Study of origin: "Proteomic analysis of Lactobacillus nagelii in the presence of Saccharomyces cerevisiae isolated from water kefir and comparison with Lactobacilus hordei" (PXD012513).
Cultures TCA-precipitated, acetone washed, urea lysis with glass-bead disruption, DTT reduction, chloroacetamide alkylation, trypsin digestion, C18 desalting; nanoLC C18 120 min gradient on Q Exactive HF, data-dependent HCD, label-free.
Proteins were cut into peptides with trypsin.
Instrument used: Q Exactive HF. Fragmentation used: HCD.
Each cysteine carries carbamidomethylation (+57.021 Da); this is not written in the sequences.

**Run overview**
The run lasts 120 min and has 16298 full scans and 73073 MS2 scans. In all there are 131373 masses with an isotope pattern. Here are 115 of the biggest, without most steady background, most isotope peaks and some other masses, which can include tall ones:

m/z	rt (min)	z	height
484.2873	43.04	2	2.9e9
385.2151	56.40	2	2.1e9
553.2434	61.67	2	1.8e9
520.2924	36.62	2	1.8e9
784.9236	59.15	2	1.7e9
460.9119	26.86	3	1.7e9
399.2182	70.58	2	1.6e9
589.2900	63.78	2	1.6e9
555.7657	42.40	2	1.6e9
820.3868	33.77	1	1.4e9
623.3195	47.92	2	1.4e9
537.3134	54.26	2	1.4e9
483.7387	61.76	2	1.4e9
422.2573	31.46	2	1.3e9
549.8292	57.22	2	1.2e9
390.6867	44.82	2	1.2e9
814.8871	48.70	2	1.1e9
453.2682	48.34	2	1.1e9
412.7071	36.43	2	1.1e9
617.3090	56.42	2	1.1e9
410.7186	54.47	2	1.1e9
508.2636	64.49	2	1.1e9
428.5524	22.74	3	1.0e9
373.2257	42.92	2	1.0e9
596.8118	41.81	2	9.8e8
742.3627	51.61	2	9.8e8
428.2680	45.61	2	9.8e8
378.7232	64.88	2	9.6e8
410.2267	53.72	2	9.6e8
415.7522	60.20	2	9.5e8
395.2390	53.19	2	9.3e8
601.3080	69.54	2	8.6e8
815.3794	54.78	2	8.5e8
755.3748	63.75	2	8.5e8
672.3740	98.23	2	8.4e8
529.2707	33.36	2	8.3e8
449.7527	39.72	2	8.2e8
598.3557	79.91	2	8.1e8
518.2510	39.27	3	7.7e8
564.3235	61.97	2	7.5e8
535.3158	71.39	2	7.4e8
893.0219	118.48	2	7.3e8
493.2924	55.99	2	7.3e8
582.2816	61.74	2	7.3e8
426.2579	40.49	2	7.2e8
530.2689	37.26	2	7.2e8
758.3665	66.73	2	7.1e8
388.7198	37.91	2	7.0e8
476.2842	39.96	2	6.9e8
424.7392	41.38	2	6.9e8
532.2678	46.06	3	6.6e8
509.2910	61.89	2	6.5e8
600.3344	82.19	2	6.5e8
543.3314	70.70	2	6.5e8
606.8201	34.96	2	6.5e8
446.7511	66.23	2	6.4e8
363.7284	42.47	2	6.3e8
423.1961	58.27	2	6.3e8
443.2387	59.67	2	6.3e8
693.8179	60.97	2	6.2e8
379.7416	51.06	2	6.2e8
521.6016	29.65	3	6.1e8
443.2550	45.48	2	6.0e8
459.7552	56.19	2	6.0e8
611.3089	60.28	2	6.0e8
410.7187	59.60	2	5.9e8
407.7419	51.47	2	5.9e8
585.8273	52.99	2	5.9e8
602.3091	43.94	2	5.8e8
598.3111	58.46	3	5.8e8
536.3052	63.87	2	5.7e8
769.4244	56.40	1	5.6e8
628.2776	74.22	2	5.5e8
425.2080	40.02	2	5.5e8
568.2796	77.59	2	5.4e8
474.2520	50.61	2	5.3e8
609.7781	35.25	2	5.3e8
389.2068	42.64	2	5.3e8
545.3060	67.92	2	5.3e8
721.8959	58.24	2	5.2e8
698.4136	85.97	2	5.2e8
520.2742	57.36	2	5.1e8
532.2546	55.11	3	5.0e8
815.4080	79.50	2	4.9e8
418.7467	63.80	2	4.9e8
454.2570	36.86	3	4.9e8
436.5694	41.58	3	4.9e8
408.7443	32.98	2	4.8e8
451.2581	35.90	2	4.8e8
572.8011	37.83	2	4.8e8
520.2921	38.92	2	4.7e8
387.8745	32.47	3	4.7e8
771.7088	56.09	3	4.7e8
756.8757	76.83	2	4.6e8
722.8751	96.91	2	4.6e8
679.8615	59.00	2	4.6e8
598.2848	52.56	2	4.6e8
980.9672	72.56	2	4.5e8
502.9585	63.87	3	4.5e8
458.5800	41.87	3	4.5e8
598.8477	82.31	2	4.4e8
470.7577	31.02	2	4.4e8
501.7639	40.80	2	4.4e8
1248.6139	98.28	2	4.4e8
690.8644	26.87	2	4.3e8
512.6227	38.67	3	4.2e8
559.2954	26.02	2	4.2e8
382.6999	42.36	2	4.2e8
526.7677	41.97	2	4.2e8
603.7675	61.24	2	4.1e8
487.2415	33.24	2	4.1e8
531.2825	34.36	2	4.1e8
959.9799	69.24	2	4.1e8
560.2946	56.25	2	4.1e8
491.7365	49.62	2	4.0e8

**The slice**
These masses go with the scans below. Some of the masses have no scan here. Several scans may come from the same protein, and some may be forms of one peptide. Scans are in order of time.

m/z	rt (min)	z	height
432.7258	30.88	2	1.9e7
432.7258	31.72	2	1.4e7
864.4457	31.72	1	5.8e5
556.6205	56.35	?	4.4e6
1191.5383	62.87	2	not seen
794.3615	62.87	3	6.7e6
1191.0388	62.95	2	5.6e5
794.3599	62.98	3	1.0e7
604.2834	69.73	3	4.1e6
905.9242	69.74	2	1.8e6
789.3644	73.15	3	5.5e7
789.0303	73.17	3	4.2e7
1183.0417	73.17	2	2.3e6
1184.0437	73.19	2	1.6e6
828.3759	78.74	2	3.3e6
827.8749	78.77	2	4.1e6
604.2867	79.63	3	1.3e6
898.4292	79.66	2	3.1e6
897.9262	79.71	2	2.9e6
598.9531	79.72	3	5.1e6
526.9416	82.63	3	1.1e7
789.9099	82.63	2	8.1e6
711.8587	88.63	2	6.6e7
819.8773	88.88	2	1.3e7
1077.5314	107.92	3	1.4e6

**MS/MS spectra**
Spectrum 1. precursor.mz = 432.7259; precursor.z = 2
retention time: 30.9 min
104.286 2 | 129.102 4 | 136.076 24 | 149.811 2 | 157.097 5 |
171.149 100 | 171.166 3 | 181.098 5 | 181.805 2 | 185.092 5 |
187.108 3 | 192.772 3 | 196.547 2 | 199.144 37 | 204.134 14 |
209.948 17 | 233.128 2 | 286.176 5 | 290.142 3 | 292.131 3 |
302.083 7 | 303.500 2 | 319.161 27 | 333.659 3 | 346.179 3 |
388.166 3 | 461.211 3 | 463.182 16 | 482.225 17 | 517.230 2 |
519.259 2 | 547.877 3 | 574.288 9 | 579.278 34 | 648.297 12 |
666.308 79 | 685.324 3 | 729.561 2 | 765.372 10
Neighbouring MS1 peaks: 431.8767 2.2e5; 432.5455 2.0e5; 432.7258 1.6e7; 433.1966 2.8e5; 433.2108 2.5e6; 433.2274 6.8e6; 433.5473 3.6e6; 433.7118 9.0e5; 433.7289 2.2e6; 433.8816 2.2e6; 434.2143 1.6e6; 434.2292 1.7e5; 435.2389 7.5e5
Leading candidate: VVSPYN[Deamidated]GK, probability 0.99
Fragment ions:
129.102	y(1)-H2O
136.076	imm Y
157.097	SP-CO internal
171.149	a(2)
185.092	SP internal
187.108	y(2)-NH3
199.144	b(2)
204.134	y(2)
286.176	b(3)
290.142	y(5)++
319.161	y(3)
333.659	y(6)++
463.182	SPYN[Deamidated] internal
482.225	y(4)
579.278	y(5)
648.297	y(6)-H2O
666.308	y(6)
765.372	y(7)

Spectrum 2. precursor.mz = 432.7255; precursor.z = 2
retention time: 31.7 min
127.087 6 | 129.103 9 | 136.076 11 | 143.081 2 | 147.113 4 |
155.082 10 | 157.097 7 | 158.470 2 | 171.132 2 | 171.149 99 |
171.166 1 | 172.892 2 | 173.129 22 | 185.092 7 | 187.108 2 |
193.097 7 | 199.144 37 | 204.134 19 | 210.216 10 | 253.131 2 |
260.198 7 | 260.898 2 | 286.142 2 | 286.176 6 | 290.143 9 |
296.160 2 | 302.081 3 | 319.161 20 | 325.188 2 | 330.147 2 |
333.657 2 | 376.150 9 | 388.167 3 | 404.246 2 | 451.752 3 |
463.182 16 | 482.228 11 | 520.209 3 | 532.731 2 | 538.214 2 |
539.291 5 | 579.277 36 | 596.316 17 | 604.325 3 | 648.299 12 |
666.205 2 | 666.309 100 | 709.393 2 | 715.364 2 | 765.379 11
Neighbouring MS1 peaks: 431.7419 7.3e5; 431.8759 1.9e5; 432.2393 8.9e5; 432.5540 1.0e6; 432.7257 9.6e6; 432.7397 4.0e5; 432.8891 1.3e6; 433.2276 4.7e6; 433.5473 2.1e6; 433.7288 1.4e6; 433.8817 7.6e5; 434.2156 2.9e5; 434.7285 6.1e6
Same precursor as scan 1. Shared peaks include that scan's y(2), y(3), y(4), y(5), y(5)++, y(6), y(6)++ and y(7).
Leading candidate: VVSPYN[Deamidated]GK, probability 0.99
Fragment ions:
129.103	y(1)-H2O
136.076	imm Y
147.113	y(1)
157.097	SP-CO internal
171.149	a(2)
185.092	SP internal
187.108	y(2)-NH3
199.144	b(2)
204.134	y(2)
286.176	b(3)
290.143	y(5)++
319.161	y(3)
333.657	y(6)++
376.150	PYN[Deamidated] internal
463.182	SPYN[Deamidated] internal
482.228	y(4)
579.277	y(5)
648.299	y(6)-H2O
666.309	y(6)
765.379	y(7)

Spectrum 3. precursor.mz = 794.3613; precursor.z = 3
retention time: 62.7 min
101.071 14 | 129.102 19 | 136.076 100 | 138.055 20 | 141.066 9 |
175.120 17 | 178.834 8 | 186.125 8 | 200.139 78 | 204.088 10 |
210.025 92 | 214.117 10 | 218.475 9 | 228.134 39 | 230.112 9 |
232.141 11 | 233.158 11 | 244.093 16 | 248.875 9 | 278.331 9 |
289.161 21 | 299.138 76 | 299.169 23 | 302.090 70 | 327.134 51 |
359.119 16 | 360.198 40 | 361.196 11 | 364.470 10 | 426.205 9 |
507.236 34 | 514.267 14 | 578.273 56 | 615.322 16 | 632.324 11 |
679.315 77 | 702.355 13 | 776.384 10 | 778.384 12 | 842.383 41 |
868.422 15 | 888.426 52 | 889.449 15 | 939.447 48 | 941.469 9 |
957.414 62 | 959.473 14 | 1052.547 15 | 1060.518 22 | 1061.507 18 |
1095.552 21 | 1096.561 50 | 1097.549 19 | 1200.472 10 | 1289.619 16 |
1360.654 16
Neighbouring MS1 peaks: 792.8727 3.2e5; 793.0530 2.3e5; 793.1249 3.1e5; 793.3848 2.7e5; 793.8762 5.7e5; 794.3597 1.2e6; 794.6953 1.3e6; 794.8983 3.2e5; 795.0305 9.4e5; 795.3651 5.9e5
Leading candidate: YYVDKGAAALEDQDYTAM[Oxidation]AGGR, probability 0.99
Fragment ions:
101.071	imm Q
136.076	imm Y
175.120	y(1)
186.125	KG internal
232.141	y(2)
244.093	DQ internal
289.161	y(3)
299.138	a(2)
327.134	b(2)
359.119	DQD internal
360.198	y(4)
426.205	b(3)
507.236	y(5)
578.273	y(6)
615.322	y(7)-CH4SO
679.315	y(7)
778.384	y(8)-CH4SO
842.383	y(8)
868.422	b(8)
939.447	b(9)
957.414	y(9)
1052.547	b(10)
1200.472	y(11)

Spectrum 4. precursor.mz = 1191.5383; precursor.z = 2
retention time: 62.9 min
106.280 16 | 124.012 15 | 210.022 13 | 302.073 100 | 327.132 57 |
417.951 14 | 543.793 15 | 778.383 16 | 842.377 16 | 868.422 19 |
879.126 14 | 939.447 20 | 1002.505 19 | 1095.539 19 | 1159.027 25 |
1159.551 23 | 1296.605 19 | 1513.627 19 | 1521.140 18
Leading candidate: YYVDKGAAALEDQDYTAM[Oxidation]AGGR via the M+1 peak, probability 0.60; alternatively anything else, probability 0.40
Fragment ions:
327.132	b(2)
778.383	y(8)-CH4SO
842.377	y(8)
868.422	b(8)
939.447	b(9)
1159.027	precursor-CH4SO++
1296.605	b(12)

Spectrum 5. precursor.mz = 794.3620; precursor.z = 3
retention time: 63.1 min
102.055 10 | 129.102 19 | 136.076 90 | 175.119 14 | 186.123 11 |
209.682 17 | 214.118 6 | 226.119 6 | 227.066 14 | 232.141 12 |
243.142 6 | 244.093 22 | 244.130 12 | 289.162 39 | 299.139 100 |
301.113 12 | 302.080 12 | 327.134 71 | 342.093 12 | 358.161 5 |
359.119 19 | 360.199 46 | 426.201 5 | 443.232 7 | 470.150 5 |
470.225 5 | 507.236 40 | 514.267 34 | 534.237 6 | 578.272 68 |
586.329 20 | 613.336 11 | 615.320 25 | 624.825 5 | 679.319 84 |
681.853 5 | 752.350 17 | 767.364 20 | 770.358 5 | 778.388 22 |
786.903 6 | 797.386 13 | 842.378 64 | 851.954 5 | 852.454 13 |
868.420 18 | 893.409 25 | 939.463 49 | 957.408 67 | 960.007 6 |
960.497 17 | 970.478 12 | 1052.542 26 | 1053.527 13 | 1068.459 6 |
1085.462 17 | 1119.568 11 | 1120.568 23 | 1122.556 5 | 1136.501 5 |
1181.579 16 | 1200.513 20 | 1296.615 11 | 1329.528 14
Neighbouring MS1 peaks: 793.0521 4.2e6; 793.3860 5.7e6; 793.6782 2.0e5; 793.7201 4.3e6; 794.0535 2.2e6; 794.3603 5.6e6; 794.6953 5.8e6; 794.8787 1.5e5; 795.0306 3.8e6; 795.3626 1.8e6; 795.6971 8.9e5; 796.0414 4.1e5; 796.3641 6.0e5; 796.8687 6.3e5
Same precursor as scan 3 and at about the same time. Shared peaks include that scan's y(2), y(3), y(4), y(5), y(6), y(7), y(8) and y(9).
Leading candidate: YYVDKGAAALEDQDYTAM[Oxidation]AGGR, probability 0.99
Fragment ions:
102.055	imm E
136.076	imm Y
175.119	y(1)
186.123	KG internal
214.118	AAA internal
232.141	y(2)
244.093	DQ internal
244.130	DK internal
289.162	y(3)
299.139	a(2)
327.134	b(2)
358.161	LED internal
359.119	DQD internal
360.199	y(4)
426.201	b(3)
470.225	b(9)++
507.236	y(5)
534.237	y(10)-H2O++
578.272	y(6)
615.320	y(7)-CH4SO
679.319	y(7)
770.358	b(14)++
778.388	y(8)-CH4SO
797.386	b(7)
842.378	y(8)
868.420	b(8)
893.409	b(16)-H2O++
939.463	b(9)
957.408	y(9)
1052.542	b(10)
1068.459	y(10)-NH3
1085.462	y(10)
1136.501	y(11)-CH4SO
1181.579	b(11)
1200.513	y(11)
1296.615	b(12)
1329.528	y(12)

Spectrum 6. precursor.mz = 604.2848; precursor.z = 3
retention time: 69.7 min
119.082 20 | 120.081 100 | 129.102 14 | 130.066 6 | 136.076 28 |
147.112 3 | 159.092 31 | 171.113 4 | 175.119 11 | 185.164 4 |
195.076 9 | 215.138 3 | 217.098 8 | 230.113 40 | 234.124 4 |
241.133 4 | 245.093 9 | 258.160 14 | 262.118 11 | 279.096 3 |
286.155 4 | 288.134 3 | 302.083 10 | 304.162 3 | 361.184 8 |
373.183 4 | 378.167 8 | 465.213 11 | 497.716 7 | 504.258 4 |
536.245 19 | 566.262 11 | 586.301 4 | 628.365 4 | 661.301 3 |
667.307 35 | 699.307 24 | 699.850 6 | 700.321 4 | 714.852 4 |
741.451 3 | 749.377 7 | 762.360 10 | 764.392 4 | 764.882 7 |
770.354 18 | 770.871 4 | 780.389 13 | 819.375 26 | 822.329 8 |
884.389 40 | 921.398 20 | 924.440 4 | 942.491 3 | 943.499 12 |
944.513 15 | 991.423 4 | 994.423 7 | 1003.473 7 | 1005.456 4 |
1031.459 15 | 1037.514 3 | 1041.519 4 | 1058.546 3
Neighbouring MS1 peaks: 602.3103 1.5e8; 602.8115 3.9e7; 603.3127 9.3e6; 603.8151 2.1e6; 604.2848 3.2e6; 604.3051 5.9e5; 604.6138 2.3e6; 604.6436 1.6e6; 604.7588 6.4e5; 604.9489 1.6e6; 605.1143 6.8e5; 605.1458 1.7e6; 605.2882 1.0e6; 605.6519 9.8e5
Leading candidate: RTDYYANFLTTNM[Oxidation]GK, probability 0.99
Fragment ions:
120.081	imm F
129.102	y(1)-H2O
136.076	imm Y
147.112	y(1)
215.138	LT internal
234.124	NF-CO internal
241.133	b(2)-NH3
258.160	b(2)
262.118	NF internal
279.096	DY internal
373.183	b(3)
465.213	y(4)
536.245	b(4)
566.262	y(5)
667.307	y(6)
699.307	b(5)
770.354	b(6)
780.389	y(7)
884.389	b(7)
1031.459	b(8)
1041.519	y(9)

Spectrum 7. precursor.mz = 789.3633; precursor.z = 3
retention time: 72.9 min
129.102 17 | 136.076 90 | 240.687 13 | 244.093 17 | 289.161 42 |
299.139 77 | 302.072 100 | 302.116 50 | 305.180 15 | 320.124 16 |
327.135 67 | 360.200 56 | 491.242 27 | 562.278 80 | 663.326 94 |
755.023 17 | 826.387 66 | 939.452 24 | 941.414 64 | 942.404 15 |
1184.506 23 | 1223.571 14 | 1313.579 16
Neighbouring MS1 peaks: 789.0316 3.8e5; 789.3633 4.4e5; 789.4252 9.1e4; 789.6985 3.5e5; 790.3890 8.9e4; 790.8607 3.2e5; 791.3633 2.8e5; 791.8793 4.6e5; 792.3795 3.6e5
Leading candidate: YYVDKGAAALEDQDYTAMAGGR via the M+1 peak, probability 0.90
Fragment ions:
136.076	imm Y
244.093	DQ internal
289.161	y(3)
299.139	a(2)
327.135	b(2)
360.200	y(4)
491.242	y(5)
562.278	y(6)
663.326	y(7)
826.387	y(8)
939.452	b(9)
941.414	y(9)
1184.506	y(11)

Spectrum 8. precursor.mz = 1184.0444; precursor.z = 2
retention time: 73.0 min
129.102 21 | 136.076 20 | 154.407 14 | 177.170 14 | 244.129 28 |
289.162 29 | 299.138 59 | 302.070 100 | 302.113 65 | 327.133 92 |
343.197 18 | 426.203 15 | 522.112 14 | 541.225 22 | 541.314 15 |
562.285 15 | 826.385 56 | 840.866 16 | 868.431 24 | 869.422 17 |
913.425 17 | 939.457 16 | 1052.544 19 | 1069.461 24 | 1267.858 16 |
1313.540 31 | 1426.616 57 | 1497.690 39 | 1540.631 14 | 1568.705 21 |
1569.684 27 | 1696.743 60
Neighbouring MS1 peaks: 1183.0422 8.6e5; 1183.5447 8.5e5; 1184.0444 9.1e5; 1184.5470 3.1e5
Leading candidate: YYVDKGAAALEDQDYTAMAGGR via the M+2 peak, probability 0.99
Fragment ions:
136.076	imm Y
244.129	DK internal
289.162	y(3)
299.138	a(2)
327.133	b(2)
343.197	VDK internal
426.203	b(3)
541.225	b(4)
562.285	y(6)
826.385	y(8)
868.431	b(8)
939.457	b(9)
1052.544	b(10)
1069.461	y(10)
1313.540	y(12)
1426.616	y(13)
1497.690	y(14)
1568.705	y(15)
1696.743	y(17)

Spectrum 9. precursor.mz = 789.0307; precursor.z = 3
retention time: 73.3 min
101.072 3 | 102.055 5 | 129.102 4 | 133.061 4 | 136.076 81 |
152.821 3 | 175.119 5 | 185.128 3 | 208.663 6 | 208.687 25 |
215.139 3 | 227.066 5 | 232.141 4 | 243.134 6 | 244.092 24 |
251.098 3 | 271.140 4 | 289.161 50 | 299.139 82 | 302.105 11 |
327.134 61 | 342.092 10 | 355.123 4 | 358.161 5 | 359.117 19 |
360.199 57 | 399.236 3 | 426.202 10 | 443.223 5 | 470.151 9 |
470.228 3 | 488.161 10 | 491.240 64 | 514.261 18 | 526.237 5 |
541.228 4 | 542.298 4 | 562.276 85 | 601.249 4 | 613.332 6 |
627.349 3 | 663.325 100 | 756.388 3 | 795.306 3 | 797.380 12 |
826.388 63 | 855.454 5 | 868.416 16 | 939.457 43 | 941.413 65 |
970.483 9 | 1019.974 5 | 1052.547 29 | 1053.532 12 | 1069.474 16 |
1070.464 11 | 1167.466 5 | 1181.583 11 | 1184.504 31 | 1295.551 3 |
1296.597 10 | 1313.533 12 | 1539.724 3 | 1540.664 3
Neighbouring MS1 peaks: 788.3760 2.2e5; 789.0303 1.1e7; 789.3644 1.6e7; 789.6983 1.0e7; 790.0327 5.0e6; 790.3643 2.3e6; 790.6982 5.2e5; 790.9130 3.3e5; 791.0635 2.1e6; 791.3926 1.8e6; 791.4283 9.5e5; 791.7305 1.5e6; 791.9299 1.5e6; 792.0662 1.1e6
Against scan 3, the neutral mass is about 15.99 Da lighter. Shared peaks include that scan's b(3), b(8), b(9), b(10), y(1), y(2), y(3) and y(4). Shifted by that mass: scan 3's y(5) to 491.240, y(6) to 562.276, y(7) to 663.325, y(8) to 826.388, y(9) to 941.413.
Leading candidate: YYVDKGAAALEDQDYTAMAGGR, probability 0.99
Fragment ions:
101.072	imm Q
102.055	imm E
136.076	imm Y
175.119	y(1)
185.128	AL internal
215.139	LE-CO internal
232.141	y(2)
243.134	LE internal
244.092	DQ internal
271.140	GAAA internal
289.161	y(3)
299.139	a(2)
327.134	b(2)
358.161	LED internal
359.117	DQD internal
360.199	y(4)
426.202	b(3)
470.228	b(9)++
488.161	EDQD internal
491.240	y(5)
526.237	y(10)-H2O++
541.228	b(4)
562.276	y(6)
663.325	y(7)
797.380	b(7)
826.388	y(8)
868.416	b(8)
939.457	b(9)
941.413	y(9)
1019.974	y(20)++
1052.547	b(10)
1069.474	y(10)
1167.466	y(11)-NH3
1181.583	b(11)
1184.504	y(11)
1313.533	y(12)

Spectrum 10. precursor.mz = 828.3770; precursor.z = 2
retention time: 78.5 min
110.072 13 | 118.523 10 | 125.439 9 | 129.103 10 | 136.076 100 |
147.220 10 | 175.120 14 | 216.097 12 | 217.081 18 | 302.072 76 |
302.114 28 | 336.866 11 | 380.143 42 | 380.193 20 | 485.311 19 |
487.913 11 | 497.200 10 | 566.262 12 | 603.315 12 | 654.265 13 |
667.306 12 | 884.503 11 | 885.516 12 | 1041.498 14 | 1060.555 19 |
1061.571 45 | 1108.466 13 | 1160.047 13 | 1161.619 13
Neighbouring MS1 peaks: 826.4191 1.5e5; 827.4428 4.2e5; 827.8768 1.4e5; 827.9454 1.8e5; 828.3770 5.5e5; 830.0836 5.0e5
Leading candidate: TDYYANFLTTNM[Oxidation]GK via the M+1 peak, probability 0.90
Fragment ions:
129.103	y(1)-H2O
136.076	imm Y
217.081	b(2)
380.143	b(3)
566.262	y(5)
667.306	y(6)
1041.498	y(9)

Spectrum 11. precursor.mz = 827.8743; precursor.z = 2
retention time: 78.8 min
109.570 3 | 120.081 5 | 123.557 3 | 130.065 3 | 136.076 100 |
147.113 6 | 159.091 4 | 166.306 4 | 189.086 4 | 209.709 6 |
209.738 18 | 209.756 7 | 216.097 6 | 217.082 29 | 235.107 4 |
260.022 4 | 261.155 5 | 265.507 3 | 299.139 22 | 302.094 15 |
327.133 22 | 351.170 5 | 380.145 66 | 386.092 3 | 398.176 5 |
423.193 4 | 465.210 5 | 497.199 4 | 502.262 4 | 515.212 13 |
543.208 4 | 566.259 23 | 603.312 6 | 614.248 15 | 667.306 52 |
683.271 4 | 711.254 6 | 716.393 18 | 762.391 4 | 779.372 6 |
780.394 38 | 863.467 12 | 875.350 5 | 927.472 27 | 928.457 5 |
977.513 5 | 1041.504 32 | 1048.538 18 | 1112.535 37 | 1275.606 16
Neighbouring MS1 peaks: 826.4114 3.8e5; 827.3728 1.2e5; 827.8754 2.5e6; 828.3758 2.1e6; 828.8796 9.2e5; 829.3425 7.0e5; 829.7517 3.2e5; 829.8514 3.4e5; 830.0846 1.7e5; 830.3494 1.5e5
Compared with scan 6, this peptide measures about 156.10 Da lighter. The peaks in common include that scan's y(1), y(4), y(5), y(6), y(7) and y(9). Shifted by that mass: that scan's b(3) to 217.082 (b(2) here), b(4) to 380.145 (b(3) here), b(5) to 543.208 (b(4) here), b(6) to 614.248 (b(5) here), b(8) to 875.350 (b(7) here).
Leading candidate: TDYYANFLTTNM[Oxidation]GK, probability 0.99
Fragment ions:
120.081	imm F
136.076	imm Y
147.113	y(1)
189.086	a(2)
216.097	TN internal
217.082	b(2)
235.107	YA internal
299.139	YY-CO internal
327.133	YY internal
351.170	y(3)
380.145	b(3)
465.210	y(4)
502.262	y(5)-CH4SO
515.212	a(4)
543.208	b(4)
566.259	y(5)
603.312	y(6)-CH4SO
614.248	b(5)
667.306	y(6)
711.254	b(6)-NH3
716.393	y(7)-CH4SO
762.391	y(7)-H2O
780.394	y(7)
863.467	y(8)-CH4SO
875.350	b(7)
927.472	y(8)
1041.504	y(9)
1048.538	y(10)-CH4SO
1112.535	y(10)
1275.606	y(11)

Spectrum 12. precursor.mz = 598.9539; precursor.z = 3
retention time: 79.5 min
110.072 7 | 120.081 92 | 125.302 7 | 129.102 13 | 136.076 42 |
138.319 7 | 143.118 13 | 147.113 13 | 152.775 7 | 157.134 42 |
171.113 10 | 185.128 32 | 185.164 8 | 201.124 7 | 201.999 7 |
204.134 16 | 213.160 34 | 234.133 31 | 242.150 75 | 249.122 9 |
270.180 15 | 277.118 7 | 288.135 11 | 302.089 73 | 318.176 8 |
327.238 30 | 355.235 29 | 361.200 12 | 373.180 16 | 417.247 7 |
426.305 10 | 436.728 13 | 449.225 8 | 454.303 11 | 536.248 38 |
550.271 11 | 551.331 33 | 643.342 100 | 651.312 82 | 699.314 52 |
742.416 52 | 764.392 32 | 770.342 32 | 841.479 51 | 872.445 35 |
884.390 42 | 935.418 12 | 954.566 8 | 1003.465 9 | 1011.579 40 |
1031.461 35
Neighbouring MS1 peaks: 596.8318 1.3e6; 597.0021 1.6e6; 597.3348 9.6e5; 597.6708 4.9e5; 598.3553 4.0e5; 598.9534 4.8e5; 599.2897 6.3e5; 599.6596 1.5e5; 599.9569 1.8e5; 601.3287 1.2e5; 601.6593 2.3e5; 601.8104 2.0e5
Against scan 6, the neutral mass is about 15.99 Da lighter. Shared peaks include scan 6's b(3), b(4), b(5), b(6), b(7), b(8) and y(1). Shifted by that mass: that scan's y(4) to 449.225, y(5) to 550.271, y(6) to 651.312, y(7) to 764.392.
Leading candidate: RTDYYANFLTTNMGK, probability 0.99
Fragment ions:
120.081	imm F
129.102	y(1)-H2O
136.076	imm Y
147.113	y(1)
204.134	y(2)
373.180	b(3)
449.225	y(4)
536.248	b(4)
550.271	y(5)
651.312	y(6)
699.314	b(5)
764.392	y(7)
770.342	b(6)
884.390	b(7)
1003.465	a(8)
1031.461	b(8)
Looks chimeric with: ALGLVVPEVNGK (2+), giving b(2) 185.128, b(3) 242.150, y(3) 318.176, b(4) 355.235, y(4) 417.247, b(5) 454.303, y(6) 643.342, y(8) 841.479, y(9) 954.566, y(10) 1011.579

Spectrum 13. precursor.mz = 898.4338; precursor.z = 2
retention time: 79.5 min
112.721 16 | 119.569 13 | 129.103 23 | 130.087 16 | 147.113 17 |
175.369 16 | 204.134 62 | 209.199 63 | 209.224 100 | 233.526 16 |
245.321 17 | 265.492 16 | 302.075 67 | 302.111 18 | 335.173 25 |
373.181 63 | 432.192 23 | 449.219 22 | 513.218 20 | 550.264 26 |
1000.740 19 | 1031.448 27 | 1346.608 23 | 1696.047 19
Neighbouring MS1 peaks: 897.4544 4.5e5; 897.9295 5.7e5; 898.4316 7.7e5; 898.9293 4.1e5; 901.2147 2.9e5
Leading candidate: RTDYYANFLTTNMGK via the M+1 peak, probability 0.99
Fragment ions:
129.103	y(1)-H2O
130.087	y(1)-NH3
147.113	y(1)
204.134	y(2)
335.173	y(3)
373.181	b(3)
432.192	y(4)-NH3
449.219	y(4)
550.264	y(5)
1031.448	b(8)

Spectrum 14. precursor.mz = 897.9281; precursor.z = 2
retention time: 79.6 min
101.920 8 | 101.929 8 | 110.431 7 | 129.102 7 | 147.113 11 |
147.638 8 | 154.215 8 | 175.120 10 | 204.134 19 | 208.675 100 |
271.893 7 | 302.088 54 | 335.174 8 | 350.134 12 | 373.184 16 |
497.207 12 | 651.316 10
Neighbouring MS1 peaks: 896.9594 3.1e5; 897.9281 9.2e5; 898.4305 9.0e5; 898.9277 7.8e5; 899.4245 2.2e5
Same neutral mass as scan 12, in a different charge state and at about the same time. The peaks in common include that scan's b(3), y(1), y(2) and y(6).
Leading candidate: RTDYYANFLTTNMGK, probability 0.90
Fragment ions:
129.102	y(1)-H2O
147.113	y(1)
204.134	y(2)
335.174	y(3)
373.184	b(3)
651.316	y(6)

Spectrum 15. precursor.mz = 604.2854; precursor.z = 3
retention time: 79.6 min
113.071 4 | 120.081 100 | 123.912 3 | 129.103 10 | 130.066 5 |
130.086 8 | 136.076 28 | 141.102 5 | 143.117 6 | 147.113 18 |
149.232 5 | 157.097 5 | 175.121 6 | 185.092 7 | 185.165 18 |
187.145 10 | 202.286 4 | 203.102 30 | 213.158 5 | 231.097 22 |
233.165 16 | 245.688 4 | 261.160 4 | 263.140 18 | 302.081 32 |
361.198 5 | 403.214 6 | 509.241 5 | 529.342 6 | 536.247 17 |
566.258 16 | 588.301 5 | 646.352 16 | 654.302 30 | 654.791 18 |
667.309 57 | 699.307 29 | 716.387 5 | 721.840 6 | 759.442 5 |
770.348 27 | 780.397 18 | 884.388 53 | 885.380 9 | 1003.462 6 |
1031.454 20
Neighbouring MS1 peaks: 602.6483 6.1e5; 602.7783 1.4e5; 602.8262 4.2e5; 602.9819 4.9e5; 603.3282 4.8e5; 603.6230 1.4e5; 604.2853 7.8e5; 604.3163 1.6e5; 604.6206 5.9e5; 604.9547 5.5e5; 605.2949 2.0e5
Same precursor as scan 6, but 10 min later. The peaks in common include that scan's b(5), b(6), b(7), b(8), y(1), y(5), y(6) and y(7).
Leading candidate: RTDYYANFLTTNM[Oxidation]GK, probability 0.99
Fragment ions:
120.081	imm F
129.103	y(1)-H2O
130.086	y(1)-NH3
136.076	imm Y
147.113	y(1)
185.092	TT-H2O internal
203.102	TT internal
233.165	FL-CO internal
261.160	FL internal
536.247	b(4)
566.258	y(5)
667.309	y(6)
699.307	b(5)
721.840	b(12)-H2O++
770.348	b(6)
780.397	y(7)
884.388	b(7)
1003.462	a(8)
1031.454	b(8)

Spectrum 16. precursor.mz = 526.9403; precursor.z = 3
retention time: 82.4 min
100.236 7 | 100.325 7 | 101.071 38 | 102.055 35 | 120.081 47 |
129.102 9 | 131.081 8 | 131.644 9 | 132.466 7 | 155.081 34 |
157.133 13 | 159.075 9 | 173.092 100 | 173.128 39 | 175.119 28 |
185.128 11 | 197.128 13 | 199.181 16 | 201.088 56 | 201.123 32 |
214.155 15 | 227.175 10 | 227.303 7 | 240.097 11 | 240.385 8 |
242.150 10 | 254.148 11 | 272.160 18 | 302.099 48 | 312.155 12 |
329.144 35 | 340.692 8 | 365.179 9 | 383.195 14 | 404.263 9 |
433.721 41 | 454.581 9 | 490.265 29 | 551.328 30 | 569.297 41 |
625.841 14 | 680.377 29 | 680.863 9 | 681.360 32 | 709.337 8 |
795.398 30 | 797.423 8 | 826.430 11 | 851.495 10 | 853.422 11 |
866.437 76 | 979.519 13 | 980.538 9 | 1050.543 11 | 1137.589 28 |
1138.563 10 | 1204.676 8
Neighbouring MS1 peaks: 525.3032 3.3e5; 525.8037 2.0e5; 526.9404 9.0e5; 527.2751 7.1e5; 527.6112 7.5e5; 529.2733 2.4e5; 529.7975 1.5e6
Leading candidate: AEQLSALADEFTKR, probability 0.99
Fragment ions:
101.071	imm Q
102.055	imm E
120.081	imm F
131.081	SA-CO internal
157.133	AL-CO internal
159.075	SA internal
173.092	a(2)
173.128	LS-CO internal
175.119	y(1)
185.128	AL internal
201.088	b(2)
201.123	LS internal
214.155	QL-CO internal
242.150	QL internal
254.148	LSA-H2O internal
272.160	LSA internal
329.144	b(3)
340.692	y(5)++
404.263	y(3)
433.721	y(7)++
490.265	y(8)++
551.328	y(4)
569.297	y(10)++
625.841	y(11)++
680.377	y(5)
680.863	y(12)-H2O++
681.360	y(12)-NH3++
795.398	y(6)
866.437	y(7)
979.519	y(8)
1050.543	y(9)
1137.589	y(10)

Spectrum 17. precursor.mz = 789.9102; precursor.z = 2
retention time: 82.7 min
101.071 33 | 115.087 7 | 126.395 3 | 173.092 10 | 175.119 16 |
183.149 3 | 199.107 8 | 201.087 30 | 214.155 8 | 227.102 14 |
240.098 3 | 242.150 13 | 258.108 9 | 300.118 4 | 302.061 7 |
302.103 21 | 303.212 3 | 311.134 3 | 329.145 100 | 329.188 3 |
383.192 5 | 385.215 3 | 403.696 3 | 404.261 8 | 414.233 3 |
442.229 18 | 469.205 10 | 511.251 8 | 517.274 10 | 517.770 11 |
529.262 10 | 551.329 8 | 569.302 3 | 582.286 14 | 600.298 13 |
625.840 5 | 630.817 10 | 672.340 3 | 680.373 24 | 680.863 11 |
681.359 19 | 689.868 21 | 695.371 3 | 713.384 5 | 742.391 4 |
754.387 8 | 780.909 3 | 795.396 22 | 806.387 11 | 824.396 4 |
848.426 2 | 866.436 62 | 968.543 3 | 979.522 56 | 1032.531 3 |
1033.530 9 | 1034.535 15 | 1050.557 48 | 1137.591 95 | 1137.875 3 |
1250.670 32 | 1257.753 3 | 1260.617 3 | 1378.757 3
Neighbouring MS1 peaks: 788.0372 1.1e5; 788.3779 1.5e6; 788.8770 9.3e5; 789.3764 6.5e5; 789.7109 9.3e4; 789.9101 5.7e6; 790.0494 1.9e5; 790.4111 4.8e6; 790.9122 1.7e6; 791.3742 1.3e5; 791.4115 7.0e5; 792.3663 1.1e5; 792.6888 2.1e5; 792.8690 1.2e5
Same neutral mass as scan 16, in a different charge state and at about the same time. Recurring here: that scan's y(5), y(6), y(7), y(8), y(9), y(10), y(10)++ and y(11)++.
Leading candidate: AEQLSALADEFTKR, probability 0.99
Fragment ions:
101.071	imm Q
173.092	a(2)
175.119	y(1)
201.087	b(2)
214.155	QL-CO internal
240.098	EQ-H2O internal
242.150	QL internal
258.108	EQ internal
303.212	y(2)
311.134	b(3)-H2O
329.145	b(3)
404.261	y(3)
414.233	a(4)
442.229	b(4)
511.251	b(5)-H2O
517.274	y(9)-NH3++
529.262	b(5)
551.329	y(4)
569.302	y(10)++
582.286	b(6)-H2O
600.298	b(6)
625.840	y(11)++
680.373	y(5)
680.863	y(12)-H2O++
681.359	y(12)-NH3++
689.868	y(12)++
695.371	b(7)-H2O
713.384	b(7)
754.387	y(13)++
780.909	precursor-H2O++
795.396	y(6)
848.426	y(7)-H2O
866.436	y(7)
979.522	y(8)
1033.530	y(9)-NH3
1050.557	y(9)
1137.591	y(10)
1250.670	y(11)

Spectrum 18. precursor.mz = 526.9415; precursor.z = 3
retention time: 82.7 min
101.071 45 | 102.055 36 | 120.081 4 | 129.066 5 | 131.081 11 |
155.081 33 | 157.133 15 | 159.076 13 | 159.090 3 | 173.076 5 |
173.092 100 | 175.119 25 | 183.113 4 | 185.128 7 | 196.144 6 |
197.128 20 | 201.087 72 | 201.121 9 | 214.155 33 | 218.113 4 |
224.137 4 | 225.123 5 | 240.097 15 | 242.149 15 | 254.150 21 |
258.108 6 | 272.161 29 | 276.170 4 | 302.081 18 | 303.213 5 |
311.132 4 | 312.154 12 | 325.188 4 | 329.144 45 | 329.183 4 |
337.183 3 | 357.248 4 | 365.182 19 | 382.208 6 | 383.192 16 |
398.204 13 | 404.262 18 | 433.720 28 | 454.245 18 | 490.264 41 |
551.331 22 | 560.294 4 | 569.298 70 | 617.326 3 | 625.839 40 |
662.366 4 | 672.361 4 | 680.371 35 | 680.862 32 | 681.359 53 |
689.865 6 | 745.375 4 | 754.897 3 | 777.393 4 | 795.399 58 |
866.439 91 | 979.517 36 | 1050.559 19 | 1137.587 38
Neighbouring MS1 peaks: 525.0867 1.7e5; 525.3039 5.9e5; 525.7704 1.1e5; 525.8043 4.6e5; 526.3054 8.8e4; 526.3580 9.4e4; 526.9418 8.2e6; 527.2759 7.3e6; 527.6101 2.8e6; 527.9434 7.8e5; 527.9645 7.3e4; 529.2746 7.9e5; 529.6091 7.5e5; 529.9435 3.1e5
The same neutral mass as scan 17, at another charge and at about the same time. Shared peaks include that scan's y(6), y(7), y(8), y(9), y(10), y(10)++, y(11)++ and y(12)++.
Leading candidate: AEQLSALADEFTKR, probability 0.99
Fragment ions:
101.071	imm Q
102.055	imm E
120.081	imm F
131.081	SA-CO internal
157.133	AL-CO internal
159.076	SA internal
173.092	a(2)
175.119	y(1)
185.128	AL internal
201.087	b(2)
214.155	QL-CO internal
240.097	EQ-H2O internal
242.149	QL internal
254.150	LSA-H2O internal
258.108	EQ internal
272.161	LSA internal
276.170	y(4)++
303.213	y(2)
311.132	b(3)-H2O
329.144	b(3)
329.183	QLS internal
398.204	y(6)++
404.262	y(3)
433.720	y(7)++
490.264	y(8)++
551.331	y(4)
560.294	y(10)-H2O++
569.298	y(10)++
617.326	y(11)-NH3++
625.839	y(11)++
662.366	y(5)-H2O
680.371	y(5)
680.862	y(12)-H2O++
681.359	y(12)-NH3++
689.865	y(12)++
745.375	y(13)-H2O++
777.393	y(6)-H2O
795.399	y(6)
866.439	y(7)
979.517	y(8)
1050.559	y(9)
1137.587	y(10)

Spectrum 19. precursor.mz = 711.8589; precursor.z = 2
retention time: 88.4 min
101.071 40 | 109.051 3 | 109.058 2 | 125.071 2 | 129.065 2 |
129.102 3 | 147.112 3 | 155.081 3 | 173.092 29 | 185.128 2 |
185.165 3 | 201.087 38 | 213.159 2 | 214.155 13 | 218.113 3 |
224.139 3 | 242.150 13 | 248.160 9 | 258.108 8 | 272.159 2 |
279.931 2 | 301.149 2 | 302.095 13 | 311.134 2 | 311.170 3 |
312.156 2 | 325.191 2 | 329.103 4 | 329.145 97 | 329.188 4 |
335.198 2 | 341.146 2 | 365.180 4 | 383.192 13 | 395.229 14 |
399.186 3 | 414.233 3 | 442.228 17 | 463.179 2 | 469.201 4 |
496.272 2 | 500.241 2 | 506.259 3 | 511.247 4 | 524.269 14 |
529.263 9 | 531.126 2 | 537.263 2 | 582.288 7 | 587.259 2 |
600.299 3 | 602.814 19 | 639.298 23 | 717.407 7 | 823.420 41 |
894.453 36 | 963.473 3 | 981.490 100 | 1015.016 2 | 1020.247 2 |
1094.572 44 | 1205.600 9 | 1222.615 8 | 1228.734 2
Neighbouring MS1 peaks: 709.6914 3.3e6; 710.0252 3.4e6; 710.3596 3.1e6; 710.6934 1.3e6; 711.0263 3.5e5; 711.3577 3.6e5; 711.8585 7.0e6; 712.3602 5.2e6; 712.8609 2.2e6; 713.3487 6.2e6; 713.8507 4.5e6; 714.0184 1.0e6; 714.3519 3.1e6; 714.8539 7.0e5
Relative to scan 16, this peptide measures about 156.10 Da lighter. Shared peaks include that scan's b(2) and b(3). Shifted by that mass: scan 16's y(3) to 248.160 (y(2) here), y(4) to 395.229 (y(3) here), y(5) to 524.269 (y(4) here), y(6) to 639.298 (y(5) here), y(8) to 823.420 (y(7) here).
Leading candidate: AEQLSALADEFTK, probability 0.99
Fragment ions:
101.071	imm Q
129.102	y(1)-H2O
147.112	y(1)
173.092	a(2)
185.128	AL internal
201.087	b(2)
214.155	QL-CO internal
242.150	QL internal
248.160	y(2)
258.108	EQ internal
272.159	LSA internal
301.149	a(3)
311.134	b(3)-H2O
329.145	b(3)
395.229	y(3)
414.233	a(4)
442.228	b(4)
463.179	ADEF internal
506.259	y(4)-H2O
511.247	b(5)-H2O
524.269	y(4)
529.263	b(5)
582.288	b(6)-H2O
600.299	b(6)
602.814	y(11)-H2O++
639.298	y(5)
823.420	y(7)
894.453	y(8)
963.473	y(9)-H2O
981.490	y(9)
1094.572	y(10)
1205.600	y(11)-NH3
1222.615	y(11)

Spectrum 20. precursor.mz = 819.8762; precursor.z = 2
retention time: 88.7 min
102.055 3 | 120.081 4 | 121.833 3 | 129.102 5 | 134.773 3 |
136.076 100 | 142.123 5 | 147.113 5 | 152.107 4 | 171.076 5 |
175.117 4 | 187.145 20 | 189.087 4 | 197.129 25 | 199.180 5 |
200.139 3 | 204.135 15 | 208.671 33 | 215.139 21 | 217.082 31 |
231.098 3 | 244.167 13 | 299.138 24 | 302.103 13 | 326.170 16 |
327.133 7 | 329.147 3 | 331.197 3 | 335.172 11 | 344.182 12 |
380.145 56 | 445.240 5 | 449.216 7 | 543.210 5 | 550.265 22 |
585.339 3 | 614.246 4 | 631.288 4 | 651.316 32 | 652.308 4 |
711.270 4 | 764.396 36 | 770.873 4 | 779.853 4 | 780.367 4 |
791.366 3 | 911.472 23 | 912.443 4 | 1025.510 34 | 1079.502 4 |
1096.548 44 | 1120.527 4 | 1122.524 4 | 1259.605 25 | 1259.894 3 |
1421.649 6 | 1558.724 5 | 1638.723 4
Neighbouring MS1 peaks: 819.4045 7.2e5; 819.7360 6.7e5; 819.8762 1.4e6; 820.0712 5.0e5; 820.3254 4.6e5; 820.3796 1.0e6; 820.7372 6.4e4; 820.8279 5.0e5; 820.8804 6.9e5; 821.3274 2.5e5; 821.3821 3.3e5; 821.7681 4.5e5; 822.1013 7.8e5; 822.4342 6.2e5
Relative to scan 11, the neutral mass is about 16.00 Da lighter. Recurring here: that scan's b(2), b(3), b(4), b(5) and y(1). Moved by the same mass: scan 11's y(3) to 335.172, y(4) to 449.216, y(5) to 550.265, y(6) to 651.316, y(7) to 764.396.
Leading candidate: TDYYANFLTTNMGK, probability 0.99
Fragment ions:
120.081	imm F
129.102	y(1)-H2O
136.076	imm Y
147.113	y(1)
187.145	LT-CO internal
189.087	a(2)
197.129	LT-H2O internal
204.135	y(2)
215.139	LT internal
217.082	b(2)
299.138	YY-CO internal
327.133	YY internal
335.172	y(3)
380.145	b(3)
449.216	y(4)
543.210	b(4)
550.265	y(5)
614.246	b(5)
651.316	y(6)
764.396	y(7)
911.472	y(8)
1025.510	y(9)
1096.548	y(10)
1259.605	y(11)

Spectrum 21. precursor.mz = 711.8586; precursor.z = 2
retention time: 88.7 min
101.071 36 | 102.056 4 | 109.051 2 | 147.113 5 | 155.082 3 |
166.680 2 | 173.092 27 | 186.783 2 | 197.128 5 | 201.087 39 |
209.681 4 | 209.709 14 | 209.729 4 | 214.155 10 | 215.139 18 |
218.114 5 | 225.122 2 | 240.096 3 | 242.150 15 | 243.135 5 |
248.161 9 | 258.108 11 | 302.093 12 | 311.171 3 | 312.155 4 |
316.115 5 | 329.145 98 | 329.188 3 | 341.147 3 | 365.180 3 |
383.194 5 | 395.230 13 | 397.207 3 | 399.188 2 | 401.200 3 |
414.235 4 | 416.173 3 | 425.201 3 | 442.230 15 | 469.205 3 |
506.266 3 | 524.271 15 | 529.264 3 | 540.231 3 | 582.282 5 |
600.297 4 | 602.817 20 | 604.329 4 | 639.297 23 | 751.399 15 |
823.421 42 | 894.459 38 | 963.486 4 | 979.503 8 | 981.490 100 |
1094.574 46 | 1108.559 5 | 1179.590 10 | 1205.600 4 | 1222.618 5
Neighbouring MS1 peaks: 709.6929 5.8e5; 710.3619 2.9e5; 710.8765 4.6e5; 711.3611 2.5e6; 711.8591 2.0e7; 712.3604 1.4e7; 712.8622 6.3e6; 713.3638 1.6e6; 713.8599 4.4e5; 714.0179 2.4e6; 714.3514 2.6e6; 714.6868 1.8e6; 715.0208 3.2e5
The same precursor as scan 19 and at about the same time. The peaks in common include scan 19's y(3), y(4), y(5), y(7), y(8), y(9), y(10) and y(11).
Leading candidate: AEQLSALADEFTK, probability 0.99
Fragment ions:
101.071	imm Q
102.056	imm E
147.113	y(1)
173.092	a(2)
201.087	b(2)
214.155	QL-CO internal
240.096	EQ-H2O internal
242.150	QL internal
248.161	y(2)
258.108	EQ internal
316.115	ADE internal
329.145	b(3)
395.230	y(3)
414.235	a(4)
425.201	b(4)-NH3
442.230	b(4)
506.266	y(4)-H2O
524.271	y(4)
529.264	b(5)
582.282	b(6)-H2O
600.297	b(6)
602.817	y(11)-H2O++
639.297	y(5)
823.421	y(7)
894.459	y(8)
963.486	y(9)-H2O
981.490	y(9)
1094.574	y(10)
1205.600	y(11)-NH3
1222.618	y(11)
Looks chimeric with: ELAEDIFETNIK (2+), giving b(2) 243.135, y(5) 604.329, y(6) 751.399, y(9) 1108.559, y(10) 1179.590

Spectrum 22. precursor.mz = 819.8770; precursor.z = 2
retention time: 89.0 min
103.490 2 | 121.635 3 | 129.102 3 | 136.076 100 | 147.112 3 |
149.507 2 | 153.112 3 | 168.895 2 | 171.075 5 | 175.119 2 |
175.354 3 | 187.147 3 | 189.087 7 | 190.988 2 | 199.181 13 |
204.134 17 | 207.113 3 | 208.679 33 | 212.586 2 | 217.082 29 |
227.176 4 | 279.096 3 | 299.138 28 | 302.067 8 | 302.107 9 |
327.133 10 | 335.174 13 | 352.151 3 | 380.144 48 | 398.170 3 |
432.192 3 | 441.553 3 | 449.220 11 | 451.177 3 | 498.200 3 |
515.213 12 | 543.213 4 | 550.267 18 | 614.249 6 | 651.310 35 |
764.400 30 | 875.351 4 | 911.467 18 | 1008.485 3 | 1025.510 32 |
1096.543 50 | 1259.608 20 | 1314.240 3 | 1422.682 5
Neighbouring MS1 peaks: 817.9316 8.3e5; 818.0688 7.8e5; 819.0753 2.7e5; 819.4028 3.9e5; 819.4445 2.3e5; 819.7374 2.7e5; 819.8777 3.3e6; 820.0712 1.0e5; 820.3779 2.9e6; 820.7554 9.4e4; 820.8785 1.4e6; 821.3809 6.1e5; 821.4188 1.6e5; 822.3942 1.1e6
The same precursor as scan 20 and at about the same time. Shared peaks include scan 20's y(4), y(5), y(6), y(7), y(8), y(9), y(10) and y(11).
Leading candidate: TDYYANFLTTNMGK, probability 0.99
Fragment ions:
129.102	y(1)-H2O
136.076	imm Y
147.112	y(1)
189.087	a(2)
204.134	y(2)
217.082	b(2)
279.096	DY internal
299.138	YY-CO internal
327.133	YY internal
335.174	y(3)
352.151	a(3)
380.144	b(3)
398.170	YYA internal
432.192	y(4)-NH3
449.220	y(4)
515.213	a(4)
543.213	b(4)
550.267	y(5)
614.249	b(5)
651.310	y(6)
764.400	y(7)
875.351	b(7)
911.467	y(8)
1008.485	y(9)-NH3
1025.510	y(9)
1096.543	y(10)
1259.608	y(11)
1422.682	y(12)

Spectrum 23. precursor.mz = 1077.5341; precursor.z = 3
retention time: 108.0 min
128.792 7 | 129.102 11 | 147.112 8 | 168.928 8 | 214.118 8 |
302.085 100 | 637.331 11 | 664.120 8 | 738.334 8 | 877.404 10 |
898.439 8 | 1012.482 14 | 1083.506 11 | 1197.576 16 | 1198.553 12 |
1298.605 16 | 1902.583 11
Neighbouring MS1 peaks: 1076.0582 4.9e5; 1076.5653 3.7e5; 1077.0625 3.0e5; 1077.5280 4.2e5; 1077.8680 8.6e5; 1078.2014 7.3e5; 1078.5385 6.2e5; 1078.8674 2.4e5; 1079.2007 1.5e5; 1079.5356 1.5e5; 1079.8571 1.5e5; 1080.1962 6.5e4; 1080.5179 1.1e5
Leading candidate: IIKEFSVATDEEVEQTLTNANNFYQQAK, probability 0.90
Fragment ions:
129.102	y(1)-H2O
147.112	y(1)
637.331	y(5)
898.439	y(7)
1012.482	y(8)
1083.506	y(9)
1197.576	y(10)
1198.553	y(21)-H2O++
1298.605	y(11)

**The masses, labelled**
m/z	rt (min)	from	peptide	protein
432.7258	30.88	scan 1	VVSPYN[Deamidated]GK	Succinate-semialdehyde dehydrogenase (A0A3Q8CAE4)
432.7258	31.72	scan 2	VVSPYN[Deamidated]GK	Succinate-semialdehyde dehydrogenase (A0A3Q8CAE4)
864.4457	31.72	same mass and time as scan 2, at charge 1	VVSPYN[Deamidated]GK	Succinate-semialdehyde dehydrogenase (A0A3Q8CAE4)
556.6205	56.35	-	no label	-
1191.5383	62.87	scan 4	YYVDKGAAALEDQDYTAM[Oxidation]AGGR via the M+1 peak (uncertain)	Succinate-semialdehyde dehydrogenase (A0A3Q8CAE4), if the peptide is right
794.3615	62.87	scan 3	YYVDKGAAALEDQDYTAM[Oxidation]AGGR	Succinate-semialdehyde dehydrogenase (A0A3Q8CAE4)
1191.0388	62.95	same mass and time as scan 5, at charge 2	YYVDKGAAALEDQDYTAM[Oxidation]AGGR	Succinate-semialdehyde dehydrogenase (A0A3Q8CAE4)
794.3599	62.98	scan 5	YYVDKGAAALEDQDYTAM[Oxidation]AGGR	Succinate-semialdehyde dehydrogenase (A0A3Q8CAE4)
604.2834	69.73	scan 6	RTDYYANFLTTNM[Oxidation]GK	Succinate-semialdehyde dehydrogenase (A0A3Q8CAE4)
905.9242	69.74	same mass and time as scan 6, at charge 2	RTDYYANFLTTNM[Oxidation]GK	Succinate-semialdehyde dehydrogenase (A0A3Q8CAE4)
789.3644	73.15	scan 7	YYVDKGAAALEDQDYTAMAGGR via the M+1 peak	Succinate-semialdehyde dehydrogenase (A0A3Q8CAE4)
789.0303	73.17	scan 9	YYVDKGAAALEDQDYTAMAGGR	Succinate-semialdehyde dehydrogenase (A0A3Q8CAE4)
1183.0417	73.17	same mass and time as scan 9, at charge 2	YYVDKGAAALEDQDYTAMAGGR	Succinate-semialdehyde dehydrogenase (A0A3Q8CAE4)
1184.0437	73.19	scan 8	YYVDKGAAALEDQDYTAMAGGR via the M+2 peak	Succinate-semialdehyde dehydrogenase (A0A3Q8CAE4)
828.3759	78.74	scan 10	TDYYANFLTTNM[Oxidation]GK via the M+1 peak	Succinate-semialdehyde dehydrogenase (A0A3Q8CAE4)
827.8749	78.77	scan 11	TDYYANFLTTNM[Oxidation]GK	Succinate-semialdehyde dehydrogenase (A0A3Q8CAE4)
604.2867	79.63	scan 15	RTDYYANFLTTNM[Oxidation]GK	Succinate-semialdehyde dehydrogenase (A0A3Q8CAE4)
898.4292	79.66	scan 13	RTDYYANFLTTNMGK via the M+1 peak	Succinate-semialdehyde dehydrogenase (A0A3Q8CAE4)
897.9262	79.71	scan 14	RTDYYANFLTTNMGK	Succinate-semialdehyde dehydrogenase (A0A3Q8CAE4)
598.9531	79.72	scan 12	RTDYYANFLTTNMGK	Succinate-semialdehyde dehydrogenase (A0A3Q8CAE4)
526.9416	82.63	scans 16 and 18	AEQLSALADEFTKR	Succinate-semialdehyde dehydrogenase (A0A3Q8CAE4)
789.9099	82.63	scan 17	AEQLSALADEFTKR	Succinate-semialdehyde dehydrogenase (A0A3Q8CAE4)
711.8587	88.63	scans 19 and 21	AEQLSALADEFTK	Succinate-semialdehyde dehydrogenase (A0A3Q8CAE4)
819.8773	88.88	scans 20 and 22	TDYYANFLTTNMGK	Succinate-semialdehyde dehydrogenase (A0A3Q8CAE4)
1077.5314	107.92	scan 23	IIKEFSVATDEEVEQTLTNANNFYQQAK	Succinate-semialdehyde dehydrogenase (A0A3Q8CAE4)

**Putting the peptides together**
- Scans 1, 2, 3, 5, 6, 7, 8, 9, 10, 11, 12, 13, 14, 15, 16, 17, 18, 19, 20, 21, 22 and 23: 7 peptides of Succinate-semialdehyde dehydrogenase (BSQ49_09755, A0A3Q8CAE4, Liquorilactobacillus hordei). These scans cover residues 5-40, 48-75 and 93-114 of its 456 residues. Scan 4 may belong here too.